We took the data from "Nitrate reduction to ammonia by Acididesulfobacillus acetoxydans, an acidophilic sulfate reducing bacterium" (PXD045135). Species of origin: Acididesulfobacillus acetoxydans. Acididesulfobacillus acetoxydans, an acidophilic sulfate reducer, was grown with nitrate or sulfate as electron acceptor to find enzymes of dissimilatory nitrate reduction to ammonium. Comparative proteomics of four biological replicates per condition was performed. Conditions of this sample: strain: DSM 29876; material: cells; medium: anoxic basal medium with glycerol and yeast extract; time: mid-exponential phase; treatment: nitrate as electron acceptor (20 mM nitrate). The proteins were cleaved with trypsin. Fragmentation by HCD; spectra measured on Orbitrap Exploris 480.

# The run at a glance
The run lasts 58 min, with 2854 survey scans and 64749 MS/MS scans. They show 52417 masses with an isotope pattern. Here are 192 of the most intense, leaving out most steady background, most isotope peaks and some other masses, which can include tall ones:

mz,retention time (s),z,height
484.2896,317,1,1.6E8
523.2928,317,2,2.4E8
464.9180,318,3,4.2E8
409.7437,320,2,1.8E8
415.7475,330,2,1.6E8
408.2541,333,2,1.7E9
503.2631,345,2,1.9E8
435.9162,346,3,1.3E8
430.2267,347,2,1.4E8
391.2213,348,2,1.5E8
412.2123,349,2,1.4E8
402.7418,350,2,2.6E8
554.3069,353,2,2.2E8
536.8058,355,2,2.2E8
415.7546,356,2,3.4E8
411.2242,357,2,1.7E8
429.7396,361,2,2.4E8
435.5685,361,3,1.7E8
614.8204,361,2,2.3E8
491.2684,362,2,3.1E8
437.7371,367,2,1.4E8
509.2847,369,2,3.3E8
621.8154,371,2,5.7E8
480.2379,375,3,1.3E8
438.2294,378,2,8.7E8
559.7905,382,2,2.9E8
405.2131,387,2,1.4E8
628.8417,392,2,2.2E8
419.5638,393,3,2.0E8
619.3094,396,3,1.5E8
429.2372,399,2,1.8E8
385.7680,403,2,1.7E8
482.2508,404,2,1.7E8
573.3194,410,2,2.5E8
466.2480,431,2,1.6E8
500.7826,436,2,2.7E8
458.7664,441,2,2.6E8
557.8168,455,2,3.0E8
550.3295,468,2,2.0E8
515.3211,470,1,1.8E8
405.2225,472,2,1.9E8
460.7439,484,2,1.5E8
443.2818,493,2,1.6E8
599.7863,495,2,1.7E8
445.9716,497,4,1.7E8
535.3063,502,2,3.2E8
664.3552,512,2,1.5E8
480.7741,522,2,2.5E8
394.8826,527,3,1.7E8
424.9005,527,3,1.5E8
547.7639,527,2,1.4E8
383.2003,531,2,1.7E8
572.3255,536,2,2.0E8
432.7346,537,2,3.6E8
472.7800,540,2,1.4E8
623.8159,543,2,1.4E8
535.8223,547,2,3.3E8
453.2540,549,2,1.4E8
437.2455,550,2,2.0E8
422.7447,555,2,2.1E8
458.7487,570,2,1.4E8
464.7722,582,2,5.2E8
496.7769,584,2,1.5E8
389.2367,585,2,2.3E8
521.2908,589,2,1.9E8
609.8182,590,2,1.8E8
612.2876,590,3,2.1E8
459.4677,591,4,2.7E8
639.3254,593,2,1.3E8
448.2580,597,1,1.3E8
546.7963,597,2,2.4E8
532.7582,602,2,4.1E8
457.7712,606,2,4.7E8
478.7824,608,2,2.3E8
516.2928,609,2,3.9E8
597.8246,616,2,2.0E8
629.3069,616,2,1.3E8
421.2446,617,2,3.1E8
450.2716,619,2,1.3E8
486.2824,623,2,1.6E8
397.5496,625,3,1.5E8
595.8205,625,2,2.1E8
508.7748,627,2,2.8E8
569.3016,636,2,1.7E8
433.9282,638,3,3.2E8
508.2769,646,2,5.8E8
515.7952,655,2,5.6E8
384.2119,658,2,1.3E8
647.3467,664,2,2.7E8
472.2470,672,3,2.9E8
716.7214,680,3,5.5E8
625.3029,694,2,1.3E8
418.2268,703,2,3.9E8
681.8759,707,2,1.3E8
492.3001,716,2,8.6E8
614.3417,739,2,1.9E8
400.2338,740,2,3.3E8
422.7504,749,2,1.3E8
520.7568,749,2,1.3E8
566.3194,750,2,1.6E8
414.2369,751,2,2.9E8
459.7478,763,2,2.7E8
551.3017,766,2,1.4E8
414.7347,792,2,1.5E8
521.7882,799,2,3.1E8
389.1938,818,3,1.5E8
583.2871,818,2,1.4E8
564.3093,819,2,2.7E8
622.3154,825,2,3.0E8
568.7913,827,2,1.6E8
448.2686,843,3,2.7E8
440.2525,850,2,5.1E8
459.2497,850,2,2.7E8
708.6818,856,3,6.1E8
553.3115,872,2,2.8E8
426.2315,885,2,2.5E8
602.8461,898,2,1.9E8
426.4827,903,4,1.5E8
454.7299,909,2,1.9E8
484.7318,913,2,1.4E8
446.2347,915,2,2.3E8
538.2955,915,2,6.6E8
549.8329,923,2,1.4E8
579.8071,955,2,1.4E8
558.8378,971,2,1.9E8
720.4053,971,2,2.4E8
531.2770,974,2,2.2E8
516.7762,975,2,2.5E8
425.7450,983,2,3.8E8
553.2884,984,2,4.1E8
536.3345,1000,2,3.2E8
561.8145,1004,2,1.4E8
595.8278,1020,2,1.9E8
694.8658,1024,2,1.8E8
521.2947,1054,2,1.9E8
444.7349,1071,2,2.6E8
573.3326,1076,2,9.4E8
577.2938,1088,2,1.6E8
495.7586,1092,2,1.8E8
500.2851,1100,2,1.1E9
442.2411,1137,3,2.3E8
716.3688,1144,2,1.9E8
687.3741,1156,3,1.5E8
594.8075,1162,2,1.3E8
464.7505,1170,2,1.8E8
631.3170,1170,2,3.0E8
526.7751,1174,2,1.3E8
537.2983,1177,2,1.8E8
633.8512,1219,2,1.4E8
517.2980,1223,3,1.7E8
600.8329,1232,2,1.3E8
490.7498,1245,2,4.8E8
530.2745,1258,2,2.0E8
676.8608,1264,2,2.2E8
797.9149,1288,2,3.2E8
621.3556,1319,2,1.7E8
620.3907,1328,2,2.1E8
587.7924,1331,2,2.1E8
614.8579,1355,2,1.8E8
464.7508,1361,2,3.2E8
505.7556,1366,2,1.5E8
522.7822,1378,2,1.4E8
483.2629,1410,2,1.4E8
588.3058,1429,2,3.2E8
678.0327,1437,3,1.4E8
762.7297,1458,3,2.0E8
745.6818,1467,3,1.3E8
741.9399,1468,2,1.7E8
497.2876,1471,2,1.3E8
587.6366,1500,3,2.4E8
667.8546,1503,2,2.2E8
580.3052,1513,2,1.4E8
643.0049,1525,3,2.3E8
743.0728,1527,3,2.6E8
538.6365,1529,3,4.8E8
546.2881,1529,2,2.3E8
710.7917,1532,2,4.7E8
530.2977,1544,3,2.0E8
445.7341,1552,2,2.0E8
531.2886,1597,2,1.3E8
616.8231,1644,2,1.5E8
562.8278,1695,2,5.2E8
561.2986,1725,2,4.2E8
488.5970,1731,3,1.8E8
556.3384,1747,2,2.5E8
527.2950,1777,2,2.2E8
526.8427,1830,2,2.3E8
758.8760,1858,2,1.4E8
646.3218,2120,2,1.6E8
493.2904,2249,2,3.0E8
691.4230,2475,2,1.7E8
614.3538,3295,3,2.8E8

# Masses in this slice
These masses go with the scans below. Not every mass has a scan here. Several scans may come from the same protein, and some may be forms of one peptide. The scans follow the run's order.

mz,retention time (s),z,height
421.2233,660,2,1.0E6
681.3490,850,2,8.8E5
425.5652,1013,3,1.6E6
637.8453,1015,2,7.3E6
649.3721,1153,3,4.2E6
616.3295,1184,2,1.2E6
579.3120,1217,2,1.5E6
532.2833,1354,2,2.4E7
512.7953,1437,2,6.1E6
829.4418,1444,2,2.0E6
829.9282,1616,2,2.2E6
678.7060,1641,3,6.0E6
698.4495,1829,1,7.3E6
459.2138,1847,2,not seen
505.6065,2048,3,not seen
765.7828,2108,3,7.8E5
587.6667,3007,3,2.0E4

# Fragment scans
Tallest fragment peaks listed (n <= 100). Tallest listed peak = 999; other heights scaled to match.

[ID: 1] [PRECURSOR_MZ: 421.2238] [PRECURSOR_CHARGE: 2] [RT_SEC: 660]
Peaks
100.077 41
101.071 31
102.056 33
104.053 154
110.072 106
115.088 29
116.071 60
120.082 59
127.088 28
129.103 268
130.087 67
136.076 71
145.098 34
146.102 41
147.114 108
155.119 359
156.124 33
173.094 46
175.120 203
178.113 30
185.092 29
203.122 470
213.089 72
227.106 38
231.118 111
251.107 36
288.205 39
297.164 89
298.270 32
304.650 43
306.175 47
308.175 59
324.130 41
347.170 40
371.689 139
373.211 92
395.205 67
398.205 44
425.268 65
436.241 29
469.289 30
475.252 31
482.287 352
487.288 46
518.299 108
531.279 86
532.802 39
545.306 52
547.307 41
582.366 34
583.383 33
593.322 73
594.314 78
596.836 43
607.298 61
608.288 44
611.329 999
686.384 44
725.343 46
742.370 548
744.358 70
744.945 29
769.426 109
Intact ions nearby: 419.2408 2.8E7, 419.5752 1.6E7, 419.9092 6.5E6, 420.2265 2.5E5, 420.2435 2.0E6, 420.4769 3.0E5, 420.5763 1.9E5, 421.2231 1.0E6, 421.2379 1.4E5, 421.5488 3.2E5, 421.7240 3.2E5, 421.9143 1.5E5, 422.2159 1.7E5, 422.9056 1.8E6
Possible peptides: unassigned

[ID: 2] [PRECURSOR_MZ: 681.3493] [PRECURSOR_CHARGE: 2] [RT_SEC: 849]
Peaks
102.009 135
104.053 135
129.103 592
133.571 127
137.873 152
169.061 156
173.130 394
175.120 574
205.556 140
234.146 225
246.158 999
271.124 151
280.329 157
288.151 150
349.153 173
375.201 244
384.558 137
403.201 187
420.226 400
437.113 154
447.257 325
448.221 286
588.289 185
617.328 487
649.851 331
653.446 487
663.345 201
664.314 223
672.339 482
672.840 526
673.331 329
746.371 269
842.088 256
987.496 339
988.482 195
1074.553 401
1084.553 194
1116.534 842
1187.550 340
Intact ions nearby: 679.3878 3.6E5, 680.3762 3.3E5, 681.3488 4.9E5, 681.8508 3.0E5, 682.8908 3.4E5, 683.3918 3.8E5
Possible peptides:
#1 MRTNLELEEAR 99%
Source protein: Molybdopterin molybdenumtransferase (DEACI_0233, A0A8S0X148)
Fragment matches: 246.158 [y(2)], 1116.534 [b(9)], 175.120 [y(1)], 672.840 [p-NH3++], 617.328 [y(5)], 672.339 [p-H2O++], 1074.553 [y(9)], 987.496 [b(8)], 746.371 [y(6)], 375.201 [y(3)], 271.124 [b(2)-NH3], 288.151 [b(2)], 104.053 [M immonium]

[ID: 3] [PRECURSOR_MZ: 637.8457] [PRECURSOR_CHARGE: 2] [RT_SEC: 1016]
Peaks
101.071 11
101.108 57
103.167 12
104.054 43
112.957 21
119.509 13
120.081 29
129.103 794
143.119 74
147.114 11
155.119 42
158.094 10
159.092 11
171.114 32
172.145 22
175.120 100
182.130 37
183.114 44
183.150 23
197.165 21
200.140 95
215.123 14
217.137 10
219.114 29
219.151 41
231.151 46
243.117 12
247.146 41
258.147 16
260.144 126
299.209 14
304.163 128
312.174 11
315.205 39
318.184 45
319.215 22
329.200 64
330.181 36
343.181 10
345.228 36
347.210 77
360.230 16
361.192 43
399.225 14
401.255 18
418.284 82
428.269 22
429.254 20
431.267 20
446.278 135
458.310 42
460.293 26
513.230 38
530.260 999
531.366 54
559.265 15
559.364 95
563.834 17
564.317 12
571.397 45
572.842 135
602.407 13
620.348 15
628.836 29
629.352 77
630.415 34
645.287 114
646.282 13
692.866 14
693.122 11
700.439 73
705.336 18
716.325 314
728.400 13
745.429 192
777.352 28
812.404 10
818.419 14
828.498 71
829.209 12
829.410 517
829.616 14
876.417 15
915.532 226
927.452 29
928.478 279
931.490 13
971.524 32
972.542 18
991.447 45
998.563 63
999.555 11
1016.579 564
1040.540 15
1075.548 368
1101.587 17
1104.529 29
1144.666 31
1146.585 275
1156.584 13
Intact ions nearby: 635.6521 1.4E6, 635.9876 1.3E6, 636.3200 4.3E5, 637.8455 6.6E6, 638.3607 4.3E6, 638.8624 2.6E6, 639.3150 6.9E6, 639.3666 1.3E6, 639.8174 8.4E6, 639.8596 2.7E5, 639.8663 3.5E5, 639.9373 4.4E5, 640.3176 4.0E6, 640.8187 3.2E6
Possible peptides:
#1 KAFVLADPEER 99%
Source protein: Glycine--tRNA ligase beta subunit (glyS, A0A8S0VYY1)
Fragment matches: 530.260 [y(4)], 829.410 [y(7)], 1075.548 [y(9)], 716.325 [y(6)], 928.478 [y(8)], 1146.585 [y(10)], 745.429 [b(7)], 446.278 [b(4)], 304.163 [y(2)], 645.287 [y(5)], 175.120 [y(1)], 559.364 [b(5)], 200.140 [b(2)], 418.284 [a(4)], 347.210 [b(3)], 329.200 [b(3)-H2O], 101.108 [a(1)], 531.366 [a(5)], 318.184 [int. AFV], 183.114 [b(2)-NH3], 247.146 [int. FV], 219.151 [int. FV-CO], 513.230 [y(4)-NH3], 182.130 [b(2)-H2O], 330.181 [b(3)-NH3], 971.524 [b(9)], 219.114 [int. AF], 120.081 [F immonium], 628.836 [p-H2O++], 319.215 [a(3)], 428.269 [b(4)-H2O], 172.145 [a(2)], 431.267 [int. AFVL], 429.254 [b(4)-NH3], 360.230 [int. FVL], 399.225 [int. VLAD], 728.400 [b(7)-NH3], 158.094 [y(1)-NH3]
Looks chimeric with: MKTSQEIIGLR/2 at m/z 638.36, with 260.144 [b(2)], 345.228 [y(3)], 361.192 [b(3)], 458.310 [y(4)], 571.397 [y(5)], 700.439 [y(6)], 828.498 [y(7)], 915.532 [y(8)], 1016.579 [y(9)]

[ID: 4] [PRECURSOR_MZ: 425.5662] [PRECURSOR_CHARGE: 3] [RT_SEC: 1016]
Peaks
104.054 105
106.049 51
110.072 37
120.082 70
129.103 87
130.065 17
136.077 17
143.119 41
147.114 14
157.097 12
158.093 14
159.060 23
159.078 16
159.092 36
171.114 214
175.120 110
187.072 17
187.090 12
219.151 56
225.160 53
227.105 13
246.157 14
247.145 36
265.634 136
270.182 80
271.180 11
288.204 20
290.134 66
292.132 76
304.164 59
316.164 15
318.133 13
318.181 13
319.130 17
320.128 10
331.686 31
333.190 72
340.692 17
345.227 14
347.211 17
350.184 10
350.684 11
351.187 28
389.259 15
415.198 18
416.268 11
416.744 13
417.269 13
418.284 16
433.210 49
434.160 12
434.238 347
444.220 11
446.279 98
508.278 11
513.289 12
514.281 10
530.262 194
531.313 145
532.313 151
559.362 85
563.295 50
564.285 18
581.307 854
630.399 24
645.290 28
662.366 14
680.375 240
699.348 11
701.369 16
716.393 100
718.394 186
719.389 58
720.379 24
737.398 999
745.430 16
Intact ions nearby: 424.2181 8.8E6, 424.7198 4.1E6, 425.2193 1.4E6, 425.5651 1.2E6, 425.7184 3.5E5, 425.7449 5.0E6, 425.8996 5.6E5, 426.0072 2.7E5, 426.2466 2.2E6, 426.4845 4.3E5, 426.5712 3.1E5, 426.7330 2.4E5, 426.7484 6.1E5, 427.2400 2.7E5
Same neutral mass as scan 3, at another charge and at about the same time. The peaks in common include that scan's b(3), b(4), b(5), b(7), y(1), y(2), y(4) and y(5).
Possible peptides:
#1 KAFVLADPEER 99%
Source protein: Glycine--tRNA ligase beta subunit (glyS, A0A8S0VYY1)
Fragment matches: 530.262 [y(4)], 265.634 [y(4)++], 175.120 [y(1)], 446.279 [b(4)], 559.362 [b(5)], 120.082 [F immonium], 304.164 [y(2)], 433.210 [y(3)], 645.290 [y(5)], 630.399 [b(6)], 415.198 [y(3)-H2O], 347.211 [b(3)], 418.284 [a(4)], 745.430 [b(7)], 158.093 [y(1)-NH3], 271.180 [b(5)-H2O++]
Looks chimeric with: IGVFTSAR/2 at m/z 425.74, with 171.114 [b(2)], 246.157 [y(2)], 270.182 [b(3)], 333.190 [y(3)], 434.238 [y(4)], 581.307 [y(5)], 680.375 [y(6)], 737.398 [y(7)]

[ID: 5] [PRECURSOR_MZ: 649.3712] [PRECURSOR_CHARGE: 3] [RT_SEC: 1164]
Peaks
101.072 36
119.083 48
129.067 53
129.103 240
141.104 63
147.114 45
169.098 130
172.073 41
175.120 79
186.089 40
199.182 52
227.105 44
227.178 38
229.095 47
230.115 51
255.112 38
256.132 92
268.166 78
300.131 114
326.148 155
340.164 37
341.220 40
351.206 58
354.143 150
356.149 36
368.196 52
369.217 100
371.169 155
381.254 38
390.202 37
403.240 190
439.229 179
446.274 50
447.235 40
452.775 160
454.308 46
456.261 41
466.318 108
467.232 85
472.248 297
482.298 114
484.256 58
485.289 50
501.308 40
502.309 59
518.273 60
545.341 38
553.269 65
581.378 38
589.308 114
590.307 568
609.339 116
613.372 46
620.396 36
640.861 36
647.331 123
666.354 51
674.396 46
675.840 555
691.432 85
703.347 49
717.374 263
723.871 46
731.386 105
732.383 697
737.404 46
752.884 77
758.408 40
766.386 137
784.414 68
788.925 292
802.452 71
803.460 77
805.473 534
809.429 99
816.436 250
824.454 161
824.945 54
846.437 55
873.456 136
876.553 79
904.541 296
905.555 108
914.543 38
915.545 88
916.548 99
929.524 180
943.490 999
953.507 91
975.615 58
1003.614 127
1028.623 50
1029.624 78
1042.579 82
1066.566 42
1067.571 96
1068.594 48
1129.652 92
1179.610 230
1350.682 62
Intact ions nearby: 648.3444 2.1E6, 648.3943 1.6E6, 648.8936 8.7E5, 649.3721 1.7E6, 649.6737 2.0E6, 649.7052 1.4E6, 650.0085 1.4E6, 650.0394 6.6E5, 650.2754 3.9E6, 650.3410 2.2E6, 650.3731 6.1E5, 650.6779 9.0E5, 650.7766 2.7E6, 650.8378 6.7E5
Possible peptides:
#1 RPVLPGANVVPEGDELKR 99%
Source protein: Molybdopterin molybdenumtransferase (DEACI_0233, A0A8S0X148)
Fragment matches: 943.490 [y(8)], 732.383 [y(14)-NH3++], 805.473 [b(8)], 472.248 [y(8)++], 904.541 [b(9)], 788.925 [y(15)-NH3++], 403.240 [b(8)++], 439.229 [int. PGANV], 452.775 [b(9)++], 1003.614 [b(10)], 466.318 [b(4)], 691.432 [b(7)], 175.120 [y(1)], 268.166 [int. LPG], 502.309 [b(10)++], 975.615 [a(10)], 846.437 [y(7)], 674.396 [b(7)-NH3], 545.341 [y(4)], 340.164 [int. PGAN], 620.396 [b(6)]
Looks chimeric with: AGGNAIIGNPEESKYGLTR/3 at m/z 649.67, with 129.067 [b(2)], 186.089 [b(3)], 300.131 [b(4)], 371.169 [b(5)], 446.274 [y(4)], 484.256 [b(6)], 609.339 [y(5)], 953.507 [y(8)], 1179.610 [y(10)], 1350.682 [y(12)]

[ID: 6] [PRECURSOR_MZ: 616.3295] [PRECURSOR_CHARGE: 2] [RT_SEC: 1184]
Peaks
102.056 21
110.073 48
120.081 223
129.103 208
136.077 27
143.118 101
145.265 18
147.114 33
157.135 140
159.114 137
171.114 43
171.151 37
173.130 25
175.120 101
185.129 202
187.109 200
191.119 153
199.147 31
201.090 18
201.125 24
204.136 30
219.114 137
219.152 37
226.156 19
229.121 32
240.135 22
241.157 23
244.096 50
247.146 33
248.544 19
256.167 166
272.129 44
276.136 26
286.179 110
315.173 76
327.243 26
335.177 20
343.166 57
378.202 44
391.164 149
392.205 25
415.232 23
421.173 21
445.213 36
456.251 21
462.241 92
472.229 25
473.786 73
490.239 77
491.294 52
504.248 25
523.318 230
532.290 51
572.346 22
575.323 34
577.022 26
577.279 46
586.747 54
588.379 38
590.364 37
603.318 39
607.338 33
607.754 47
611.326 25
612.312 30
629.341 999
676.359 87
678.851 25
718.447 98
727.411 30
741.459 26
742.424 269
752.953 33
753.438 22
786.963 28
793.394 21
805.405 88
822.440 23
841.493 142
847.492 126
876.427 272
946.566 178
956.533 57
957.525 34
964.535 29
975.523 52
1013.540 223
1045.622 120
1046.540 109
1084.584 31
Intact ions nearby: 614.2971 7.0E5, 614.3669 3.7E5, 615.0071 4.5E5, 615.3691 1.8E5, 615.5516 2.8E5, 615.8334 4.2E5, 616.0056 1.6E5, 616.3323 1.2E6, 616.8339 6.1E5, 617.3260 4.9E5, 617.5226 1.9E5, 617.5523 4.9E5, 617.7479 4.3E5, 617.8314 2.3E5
Possible peptides:
#1 FAGDVLPASAAGR 99%
Source protein: Glycine--tRNA ligase beta subunit (glyS, A0A8S0VYY1)
Fragment matches: 629.341 [y(7)], 742.424 [y(8)], 1013.540 [y(11)], 120.081 [F immonium], 191.119 [a(2)], 391.164 [b(4)], 841.493 [y(9)], 219.114 [b(2)], 175.120 [y(1)], 462.241 [a(5)], 490.239 [b(5)], 315.173 [y(7)++], 956.533 [y(10)], 532.290 [y(6)], 244.096 [int. AGD], 603.318 [b(6)], 575.323 [a(6)], 1084.584 [y(12)], 612.312 [y(7)-NH3], 276.136 [b(3)], 611.326 [y(7)-H2O], 472.229 [b(5)-H2O]
Looks chimeric with: ALAVAEVNAGMGK/2 at m/z 615.83, with 147.114 [y(1)], 185.129 [b(2)], 204.136 [y(2)], 256.167 [b(3)], 335.177 [y(3)], 577.279 [y(6)], 876.427 [y(9)], 1046.540 [y(11)]

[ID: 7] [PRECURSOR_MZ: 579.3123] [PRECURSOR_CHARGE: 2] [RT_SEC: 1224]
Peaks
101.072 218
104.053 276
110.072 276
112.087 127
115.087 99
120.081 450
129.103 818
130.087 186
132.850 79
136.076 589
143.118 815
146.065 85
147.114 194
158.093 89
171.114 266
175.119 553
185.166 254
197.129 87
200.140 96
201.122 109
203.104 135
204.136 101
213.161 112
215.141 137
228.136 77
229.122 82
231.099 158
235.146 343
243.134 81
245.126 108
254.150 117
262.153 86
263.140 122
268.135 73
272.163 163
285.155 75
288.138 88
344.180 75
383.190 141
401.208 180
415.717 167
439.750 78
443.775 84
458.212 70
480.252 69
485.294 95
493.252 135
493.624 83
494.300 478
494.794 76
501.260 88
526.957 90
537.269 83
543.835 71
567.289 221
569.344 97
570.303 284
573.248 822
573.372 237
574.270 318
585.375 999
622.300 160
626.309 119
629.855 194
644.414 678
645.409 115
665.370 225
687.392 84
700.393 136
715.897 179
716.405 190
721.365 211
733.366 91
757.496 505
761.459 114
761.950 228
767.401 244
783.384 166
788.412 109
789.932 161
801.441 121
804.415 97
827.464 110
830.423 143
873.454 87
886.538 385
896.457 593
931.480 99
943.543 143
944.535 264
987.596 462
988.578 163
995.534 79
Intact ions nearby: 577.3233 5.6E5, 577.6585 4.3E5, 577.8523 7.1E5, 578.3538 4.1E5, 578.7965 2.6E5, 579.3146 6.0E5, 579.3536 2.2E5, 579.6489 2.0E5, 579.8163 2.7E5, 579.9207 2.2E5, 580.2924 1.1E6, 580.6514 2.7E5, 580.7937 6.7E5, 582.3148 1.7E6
Possible peptides:
#1 [Acetyl]-MQRDPLISR 98%
Source protein: Predicted integral membrane protein (DEACI_1035, A0A8S0WER6)
Fragment matches: 585.375 [y(5)], 573.248 [b(4)], 896.457 [b(7)], 175.119 [y(1)], 570.303 [p-H2O++], 104.053 [M immonium], 101.072 [Q immonium], 783.384 [b(6)], 383.190 [b(6)-H2O++], 700.393 [y(6)], 112.087 [R-NH3 immonium], 245.126 [y(2)-NH3], 158.093 [y(1)-NH3], 262.153 [y(2)], 146.065 [a(1)], 458.212 [b(3)]

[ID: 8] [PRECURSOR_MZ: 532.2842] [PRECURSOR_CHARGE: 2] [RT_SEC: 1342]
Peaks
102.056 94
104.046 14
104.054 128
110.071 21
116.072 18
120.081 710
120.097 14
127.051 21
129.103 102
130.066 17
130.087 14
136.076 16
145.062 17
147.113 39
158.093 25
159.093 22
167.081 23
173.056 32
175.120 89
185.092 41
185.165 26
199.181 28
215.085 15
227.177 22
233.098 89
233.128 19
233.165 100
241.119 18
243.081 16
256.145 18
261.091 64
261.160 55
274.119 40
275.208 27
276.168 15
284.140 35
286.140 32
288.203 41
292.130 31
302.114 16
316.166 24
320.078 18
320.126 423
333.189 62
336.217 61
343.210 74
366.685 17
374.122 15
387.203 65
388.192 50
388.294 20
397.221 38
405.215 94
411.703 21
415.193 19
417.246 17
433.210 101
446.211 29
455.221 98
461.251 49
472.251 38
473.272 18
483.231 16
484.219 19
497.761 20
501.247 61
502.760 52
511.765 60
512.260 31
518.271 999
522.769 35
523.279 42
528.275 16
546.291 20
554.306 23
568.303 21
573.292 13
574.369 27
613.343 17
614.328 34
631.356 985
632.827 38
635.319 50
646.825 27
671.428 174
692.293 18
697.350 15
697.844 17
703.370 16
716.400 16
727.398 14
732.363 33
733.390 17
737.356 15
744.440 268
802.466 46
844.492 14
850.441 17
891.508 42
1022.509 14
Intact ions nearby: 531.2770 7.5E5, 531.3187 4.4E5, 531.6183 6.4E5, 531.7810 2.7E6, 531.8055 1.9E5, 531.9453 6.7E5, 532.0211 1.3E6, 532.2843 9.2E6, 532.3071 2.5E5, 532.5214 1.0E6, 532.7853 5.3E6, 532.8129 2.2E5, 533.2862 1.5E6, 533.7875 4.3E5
Possible peptides:
#1 GDFLLGQGTR 99%
Source protein: Molybdopterin molybdenumtransferase (DEACI_0233, A0A8S0X148)
Fragment matches: 518.271 [y(5)], 631.356 [y(6)], 120.081 [F immonium], 320.126 [b(3)], 744.440 [y(7)], 433.210 [b(4)], 233.165 [int. FL-CO], 405.215 [a(4)], 175.120 [y(1)], 333.189 [y(3)], 501.247 [y(5)-NH3], 261.160 [int. FL], 461.251 [y(4)], 891.508 [y(8)], 523.279 [p-H2O++], 614.328 [y(6)-NH3], 173.056 [b(2)], 292.130 [a(3)], 199.181 [int. LL-CO], 158.093 [y(1)-NH3], 316.166 [y(3)-NH3], 227.177 [int. LL], 546.291 [b(5)], 145.062 [a(2)], 613.343 [y(6)-H2O], 302.114 [b(3)-H2O], 276.168 [y(2)]

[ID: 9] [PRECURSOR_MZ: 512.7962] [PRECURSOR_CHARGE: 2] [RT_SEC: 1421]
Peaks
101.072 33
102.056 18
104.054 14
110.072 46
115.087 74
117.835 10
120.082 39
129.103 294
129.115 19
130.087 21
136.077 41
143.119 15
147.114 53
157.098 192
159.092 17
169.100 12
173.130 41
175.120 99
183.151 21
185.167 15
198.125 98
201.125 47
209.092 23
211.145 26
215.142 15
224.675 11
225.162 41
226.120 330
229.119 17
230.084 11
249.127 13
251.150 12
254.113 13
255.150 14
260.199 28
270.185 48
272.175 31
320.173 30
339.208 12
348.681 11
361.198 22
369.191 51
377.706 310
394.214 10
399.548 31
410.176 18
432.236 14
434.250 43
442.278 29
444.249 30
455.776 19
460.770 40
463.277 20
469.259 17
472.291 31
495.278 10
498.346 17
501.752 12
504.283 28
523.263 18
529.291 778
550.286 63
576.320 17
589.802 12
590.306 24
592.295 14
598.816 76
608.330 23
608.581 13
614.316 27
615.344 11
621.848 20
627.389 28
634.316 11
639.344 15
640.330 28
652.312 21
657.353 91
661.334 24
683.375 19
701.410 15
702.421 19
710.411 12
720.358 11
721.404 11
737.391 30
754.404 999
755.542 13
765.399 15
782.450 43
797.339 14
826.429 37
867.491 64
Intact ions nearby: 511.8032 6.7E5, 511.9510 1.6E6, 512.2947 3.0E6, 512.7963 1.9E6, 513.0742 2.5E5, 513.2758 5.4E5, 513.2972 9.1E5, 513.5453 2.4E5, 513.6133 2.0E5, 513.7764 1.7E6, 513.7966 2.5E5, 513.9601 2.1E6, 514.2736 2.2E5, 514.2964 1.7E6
Possible peptides: none found

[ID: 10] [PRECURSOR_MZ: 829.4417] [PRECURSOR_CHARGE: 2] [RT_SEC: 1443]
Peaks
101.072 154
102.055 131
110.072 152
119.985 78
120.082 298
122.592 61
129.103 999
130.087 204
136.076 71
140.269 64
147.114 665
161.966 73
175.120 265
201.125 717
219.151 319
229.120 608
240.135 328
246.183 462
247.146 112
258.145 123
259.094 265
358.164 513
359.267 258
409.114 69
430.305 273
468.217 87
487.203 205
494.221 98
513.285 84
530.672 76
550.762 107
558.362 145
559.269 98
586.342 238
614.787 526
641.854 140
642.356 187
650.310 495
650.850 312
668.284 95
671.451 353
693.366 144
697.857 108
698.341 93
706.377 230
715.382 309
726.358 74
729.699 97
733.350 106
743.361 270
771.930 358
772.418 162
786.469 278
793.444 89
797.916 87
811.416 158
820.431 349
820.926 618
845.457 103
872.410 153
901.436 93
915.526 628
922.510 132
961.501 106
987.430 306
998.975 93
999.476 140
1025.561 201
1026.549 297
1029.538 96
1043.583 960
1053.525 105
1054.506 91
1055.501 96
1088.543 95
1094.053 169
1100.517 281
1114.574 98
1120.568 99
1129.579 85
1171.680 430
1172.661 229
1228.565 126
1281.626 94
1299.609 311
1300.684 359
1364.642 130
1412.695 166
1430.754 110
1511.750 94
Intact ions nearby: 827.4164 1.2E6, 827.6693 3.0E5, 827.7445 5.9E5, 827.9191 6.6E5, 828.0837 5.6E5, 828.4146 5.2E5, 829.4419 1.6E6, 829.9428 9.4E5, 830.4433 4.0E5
Possible peptides:
#1 DLEEKQEDLQALVK 99%
Source protein: Glycine--tRNA ligase beta subunit (glyS, A0A8S0VYY1)
Fragment matches: 129.103 [y(1)-H2O], 1043.583 [y(9)], 201.125 [a(2)], 147.114 [y(1)], 915.526 [y(8)], 820.926 [p-NH3++], 229.120 [b(2)], 614.787 [b(10)++], 358.164 [b(3)], 650.310 [b(11)++], 246.183 [y(2)], 1171.680 [y(10)], 771.930 [y(13)++], 671.451 [y(6)], 820.431 [p-H2O++], 240.135 [int. EK-H2O], 650.850 [y(11)++], 1299.609 [b(11)], 715.382 [y(12)++], 987.430 [b(8)], 1026.549 [y(9)-NH3], 1100.517 [b(9)], 786.469 [y(7)], 430.305 [y(4)], 743.361 [b(6)], 259.094 [int. EE], 359.267 [y(3)], 586.342 [y(10)++], 706.377 [y(12)-H2O++], 487.203 [b(4)], 130.087 [y(1)-NH3], 1025.561 [y(9)-H2O], 642.356 [y(11)-NH3++], 1412.695 [b(12)], 101.072 [Q immonium], 872.410 [b(7)], 558.362 [y(5)], 641.854 [y(11)-H2O++], 102.055 [E immonium], 1228.565 [b(10)], 258.145 [int. EK], 697.857 [b(12)-H2O++], 550.762 [b(9)++], 494.221 [b(8)++], 1511.750 [b(13)], 698.341 [b(12)-NH3++], 513.285 [y(9)-H2O++]

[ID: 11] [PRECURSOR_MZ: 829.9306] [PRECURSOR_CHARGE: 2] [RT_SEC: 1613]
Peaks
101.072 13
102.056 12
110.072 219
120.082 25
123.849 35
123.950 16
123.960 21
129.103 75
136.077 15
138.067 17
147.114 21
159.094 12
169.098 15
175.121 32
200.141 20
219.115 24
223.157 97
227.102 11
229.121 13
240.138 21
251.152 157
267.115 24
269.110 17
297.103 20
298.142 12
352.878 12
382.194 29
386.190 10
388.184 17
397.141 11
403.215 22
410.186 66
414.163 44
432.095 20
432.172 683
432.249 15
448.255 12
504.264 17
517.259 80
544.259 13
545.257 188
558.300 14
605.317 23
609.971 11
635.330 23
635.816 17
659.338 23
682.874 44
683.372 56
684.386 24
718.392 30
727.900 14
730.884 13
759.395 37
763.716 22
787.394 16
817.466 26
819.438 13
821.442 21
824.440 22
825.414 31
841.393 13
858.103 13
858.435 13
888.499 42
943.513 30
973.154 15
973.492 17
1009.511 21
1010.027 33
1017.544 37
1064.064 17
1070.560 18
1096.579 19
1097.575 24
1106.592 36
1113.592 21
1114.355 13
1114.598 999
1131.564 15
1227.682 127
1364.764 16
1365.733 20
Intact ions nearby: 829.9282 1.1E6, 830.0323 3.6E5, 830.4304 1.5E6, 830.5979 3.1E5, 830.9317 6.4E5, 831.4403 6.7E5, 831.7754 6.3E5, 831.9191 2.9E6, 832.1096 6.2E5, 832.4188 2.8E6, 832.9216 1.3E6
Possible peptides:
#1 YMHLPEAVITTPMR 99%
Source protein: Glycine--tRNA ligase beta subunit (glyS, A0A8S0VYY1)
Fragment matches: 1114.598 [y(10)], 432.172 [b(3)], 110.072 [H immonium], 545.257 [b(4)], 251.152 [int. HL], 1227.682 [y(11)], 223.157 [int. HL-CO], 517.259 [a(4)], 683.372 [y(12)++ M+1], 414.163 [b(3)-H2O], 682.874 [y(12)++], 888.499 [y(8)], 1017.544 [y(9)], 175.121 [y(1)], 718.392 [y(6)], 382.194 [int. MHL], 817.466 [y(7)], 1097.575 [y(10)-NH3], 267.115 [a(2)], 605.317 [y(5)], 403.215 [y(3)], 1096.579 [y(10)-H2O], 269.110 [int. MH], 504.264 [y(4)], 136.077 [Y immonium], 298.142 [int. PEA], 102.056 [E immonium], 227.102 [int. PE], 386.190 [y(3)-NH3]

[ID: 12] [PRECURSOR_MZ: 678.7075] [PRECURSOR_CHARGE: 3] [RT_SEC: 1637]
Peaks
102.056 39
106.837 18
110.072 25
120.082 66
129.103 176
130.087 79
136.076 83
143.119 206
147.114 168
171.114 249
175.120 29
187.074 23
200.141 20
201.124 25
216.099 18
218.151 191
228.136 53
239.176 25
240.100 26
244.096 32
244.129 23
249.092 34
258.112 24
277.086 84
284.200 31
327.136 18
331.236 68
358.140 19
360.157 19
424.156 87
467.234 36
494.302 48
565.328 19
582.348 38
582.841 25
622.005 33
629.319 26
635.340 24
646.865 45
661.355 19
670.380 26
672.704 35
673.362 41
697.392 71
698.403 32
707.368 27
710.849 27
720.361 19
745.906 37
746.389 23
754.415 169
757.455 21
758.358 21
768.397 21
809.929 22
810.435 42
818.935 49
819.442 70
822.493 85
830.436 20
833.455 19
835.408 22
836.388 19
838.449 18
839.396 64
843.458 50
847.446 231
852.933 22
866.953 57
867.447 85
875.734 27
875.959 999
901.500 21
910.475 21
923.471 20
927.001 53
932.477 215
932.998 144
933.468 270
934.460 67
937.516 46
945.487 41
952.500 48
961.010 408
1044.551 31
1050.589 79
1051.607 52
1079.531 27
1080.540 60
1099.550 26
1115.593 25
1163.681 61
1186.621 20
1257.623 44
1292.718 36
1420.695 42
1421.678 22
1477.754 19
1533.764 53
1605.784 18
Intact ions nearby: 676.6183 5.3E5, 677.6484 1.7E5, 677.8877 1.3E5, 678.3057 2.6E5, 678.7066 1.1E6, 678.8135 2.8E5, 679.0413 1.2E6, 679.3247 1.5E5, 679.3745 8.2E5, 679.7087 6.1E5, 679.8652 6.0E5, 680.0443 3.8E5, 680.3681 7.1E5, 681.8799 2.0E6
Possible peptides:
#1 LGLGGENTEIIDRTAYLAK 99%
Source protein: Glycine--tRNA ligase beta subunit (glyS, A0A8S0VYY1)
Fragment matches: 875.959 [y(16)++], 961.010 [y(18)++], 171.114 [b(2)], 847.446 [y(15)++], 143.119 [a(2)], 218.151 [y(2)], 129.103 [y(1)-H2O], 754.415 [y(13)++], 147.114 [y(1)], 867.447 [y(16)-NH3++], 822.493 [y(7)], 136.076 [Y immonium], 1050.589 [y(9)], 130.087 [y(1)-NH3], 697.392 [y(12)++], 819.442 [y(14)++ M+1], 331.236 [y(3)], 1163.681 [y(10)], 866.953 [y(16)-H2O++], 228.136 [int. GLG], 818.935 [y(14)++], 952.500 [y(18)-NH3++], 494.302 [y(4)], 937.516 [y(8)], 646.865 [y(11)++], 810.435 [y(14)-NH3++], 102.056 [E immonium], 582.348 [y(10)++], 745.906 [y(13)-NH3++], 1292.718 [y(11)], 672.704 [p-H2O+++], 622.005 [y(17)+++], 244.096 [int. EN], 284.200 [b(3)], 201.124 [y(2)-NH3], 187.074 [int. GE], 809.929 [y(14)-H2O++], 200.141 [y(2)-H2O], 565.328 [y(5)], 358.140 [int. GGEN], 838.449 [y(15)-H2O++], 216.099 [int. NT]

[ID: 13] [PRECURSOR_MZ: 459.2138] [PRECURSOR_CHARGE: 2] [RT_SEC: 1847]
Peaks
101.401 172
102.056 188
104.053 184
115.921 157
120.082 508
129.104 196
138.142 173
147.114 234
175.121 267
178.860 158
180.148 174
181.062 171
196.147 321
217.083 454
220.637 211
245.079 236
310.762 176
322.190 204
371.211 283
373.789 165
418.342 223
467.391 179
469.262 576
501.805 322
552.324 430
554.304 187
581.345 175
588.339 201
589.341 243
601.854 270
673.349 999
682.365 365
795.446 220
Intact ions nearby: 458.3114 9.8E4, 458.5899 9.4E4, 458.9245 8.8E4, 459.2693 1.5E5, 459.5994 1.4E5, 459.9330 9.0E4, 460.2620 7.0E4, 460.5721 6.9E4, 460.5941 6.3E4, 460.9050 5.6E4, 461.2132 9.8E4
Possible peptides:
#1 DEGFFFR 95%
Source protein: Glycine--tRNA ligase beta subunit (glyS, A0A8S0VYY1)
Fragment matches: 673.349 [y(5)], 469.262 [y(3)], 120.082 [F immonium], 217.083 [a(2)], 175.121 [y(1)], 245.079 [b(2)], 322.190 [y(2)], 102.056 [E immonium]

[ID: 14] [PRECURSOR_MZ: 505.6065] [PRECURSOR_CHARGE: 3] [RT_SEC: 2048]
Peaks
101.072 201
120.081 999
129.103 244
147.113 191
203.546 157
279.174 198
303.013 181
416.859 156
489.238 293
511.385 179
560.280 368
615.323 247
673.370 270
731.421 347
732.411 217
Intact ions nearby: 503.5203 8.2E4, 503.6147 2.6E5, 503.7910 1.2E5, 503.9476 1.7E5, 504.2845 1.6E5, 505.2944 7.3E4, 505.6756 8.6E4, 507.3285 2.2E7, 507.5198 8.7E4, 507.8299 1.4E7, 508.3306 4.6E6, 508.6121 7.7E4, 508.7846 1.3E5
Possible peptides:
#1 FAPDALVQLADQAR 90%
Source protein: Glycine--tRNA ligase beta subunit (glyS, A0A8S0VYY1)
Fragment matches: 120.081 [F immonium], 560.280 [y(5)], 489.238 [y(4)], 673.370 [y(6)], 615.323 [b(6)], 101.072 [Q immonium]

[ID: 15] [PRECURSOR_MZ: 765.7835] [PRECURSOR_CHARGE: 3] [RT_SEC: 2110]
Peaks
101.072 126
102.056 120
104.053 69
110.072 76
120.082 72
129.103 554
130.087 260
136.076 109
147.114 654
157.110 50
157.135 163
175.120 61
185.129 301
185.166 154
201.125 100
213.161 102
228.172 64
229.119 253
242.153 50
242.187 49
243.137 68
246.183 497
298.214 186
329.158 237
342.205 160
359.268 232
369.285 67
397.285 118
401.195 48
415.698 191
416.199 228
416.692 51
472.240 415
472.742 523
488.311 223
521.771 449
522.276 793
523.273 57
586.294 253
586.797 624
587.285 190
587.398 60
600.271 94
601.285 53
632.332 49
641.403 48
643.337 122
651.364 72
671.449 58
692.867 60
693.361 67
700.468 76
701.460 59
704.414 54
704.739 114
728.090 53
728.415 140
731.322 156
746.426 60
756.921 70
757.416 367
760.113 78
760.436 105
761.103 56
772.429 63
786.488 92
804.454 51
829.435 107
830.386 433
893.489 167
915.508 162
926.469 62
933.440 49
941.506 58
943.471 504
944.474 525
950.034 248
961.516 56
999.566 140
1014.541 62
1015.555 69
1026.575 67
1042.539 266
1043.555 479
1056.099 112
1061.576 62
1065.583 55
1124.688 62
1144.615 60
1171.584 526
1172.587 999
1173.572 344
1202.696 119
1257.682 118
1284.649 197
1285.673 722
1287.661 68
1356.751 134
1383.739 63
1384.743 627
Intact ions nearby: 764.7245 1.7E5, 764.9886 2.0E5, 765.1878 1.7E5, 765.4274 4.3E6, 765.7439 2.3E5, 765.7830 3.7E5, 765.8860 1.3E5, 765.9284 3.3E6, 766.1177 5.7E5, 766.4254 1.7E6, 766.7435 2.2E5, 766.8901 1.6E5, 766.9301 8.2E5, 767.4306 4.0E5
Compared with scan 10, this peptide measures about 637.46 Da heavier. Recurring here: that scan's y(1), y(2), y(3), y(6) and y(8).
Possible peptides:
#1 LALVLKDLEEKQEDLQALVK 99%
Source protein: Glycine--tRNA ligase beta subunit (glyS, A0A8S0VYY1)
Fragment matches: 147.114 [y(1)], 129.103 [y(1)-H2O], 246.183 [y(2)], 185.129 [b(2)], 130.087 [y(1)-NH3], 950.034 [y(16)++], 359.268 [y(3)], 298.214 [b(3)], 893.489 [y(15)++], 157.135 [a(2)], 915.508 [y(8)], 999.566 [y(17)++], 101.072 [Q immonium], 102.056 [E immonium], 397.285 [b(4)], 1056.099 [y(18)++], 829.435 [y(14)++], 760.113 [p-NH3+++], 369.285 [a(4)], 228.172 [y(2)-H2O], 746.426 [b(13)-H2O++], 671.449 [y(6)], 941.506 [y(16)-NH3++], 728.090 [y(19)+++]
Looks chimeric with: RGDAAEMVLVELVK/2 at m/z 765.43, with 329.158 [b(3)], 488.311 [y(4)], 700.468 [y(6)], 731.322 [b(7)], 830.386 [b(8)], 943.471 [b(9)], 1042.539 [b(10)], 1171.584 [b(11)], 1383.739 [b(13)]

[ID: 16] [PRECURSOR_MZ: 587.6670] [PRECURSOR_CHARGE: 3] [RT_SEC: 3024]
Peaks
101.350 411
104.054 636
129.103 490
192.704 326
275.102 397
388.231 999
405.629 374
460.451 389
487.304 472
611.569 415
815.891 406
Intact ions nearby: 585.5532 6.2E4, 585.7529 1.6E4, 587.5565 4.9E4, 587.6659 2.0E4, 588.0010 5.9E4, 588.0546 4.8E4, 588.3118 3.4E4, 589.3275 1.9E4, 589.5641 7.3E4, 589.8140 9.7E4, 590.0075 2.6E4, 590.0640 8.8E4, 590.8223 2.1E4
Possible peptides:
#1 KVTRVGGNHPVEVNVR 60%
Source protein: HTH-type transcriptional regulatory protein TyrR (DEACI_2786, A0A8S0X220), if the peptide is right
Fragment matches: 388.231 [y(3)], 487.304 [y(4)]

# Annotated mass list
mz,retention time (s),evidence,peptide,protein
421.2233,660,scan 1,no label,-
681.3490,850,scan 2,MRTNLELEEAR,Molybdopterin molybdenumtransferase (A0A8S0X148)
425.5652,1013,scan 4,KAFVLADPEER,glyS
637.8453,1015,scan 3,KAFVLADPEER,glyS
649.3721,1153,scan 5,RPVLPGANVVPEGDELKR,Molybdopterin molybdenumtransferase (A0A8S0X148)
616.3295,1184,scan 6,FAGDVLPASAAGR,glyS
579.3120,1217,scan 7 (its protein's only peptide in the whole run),[Acetyl]-MQRDPLISR,Predicted integral membrane protein (A0A8S0WER6) (rests on one peptide)
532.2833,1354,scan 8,GDFLLGQGTR,Molybdopterin molybdenumtransferase (A0A8S0X148)
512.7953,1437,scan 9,no label,-
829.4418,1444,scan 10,DLEEKQEDLQALVK,glyS
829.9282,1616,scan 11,YMHLPEAVITTPMR,glyS
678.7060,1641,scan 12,LGLGGENTEIIDRTAYLAK,glyS
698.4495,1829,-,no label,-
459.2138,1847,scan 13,DEGFFFR,glyS
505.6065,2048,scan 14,FAPDALVQLADQAR,glyS
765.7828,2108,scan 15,LALVLKDLEEKQEDLQALVK,glyS
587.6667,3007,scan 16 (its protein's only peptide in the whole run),KVTRVGGNHPVEVNVR (uncertain),"HTH-type transcriptional regulatory protein TyrR (A0A8S0X220), if the peptide is right (rests on one peptide)"

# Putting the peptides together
- Scans 2, 5 and 8: 3 peptides of Molybdopterin molybdenumtransferase (DEACI_0233, A0A8S0X148). These scans cover residues 1-11 and 125-152 of its 404 residues.
- Scans 3, 4, 6, 10, 11, 12, 13, 14 and 15: 8 peptides of Glycine--tRNA ligase beta subunit (glyS, A0A8S0VYY1). These scans cover residues 18-31, 53-72, 210-220, 267-280, 377-395, 439-451 and 562-568 of its 700 residues.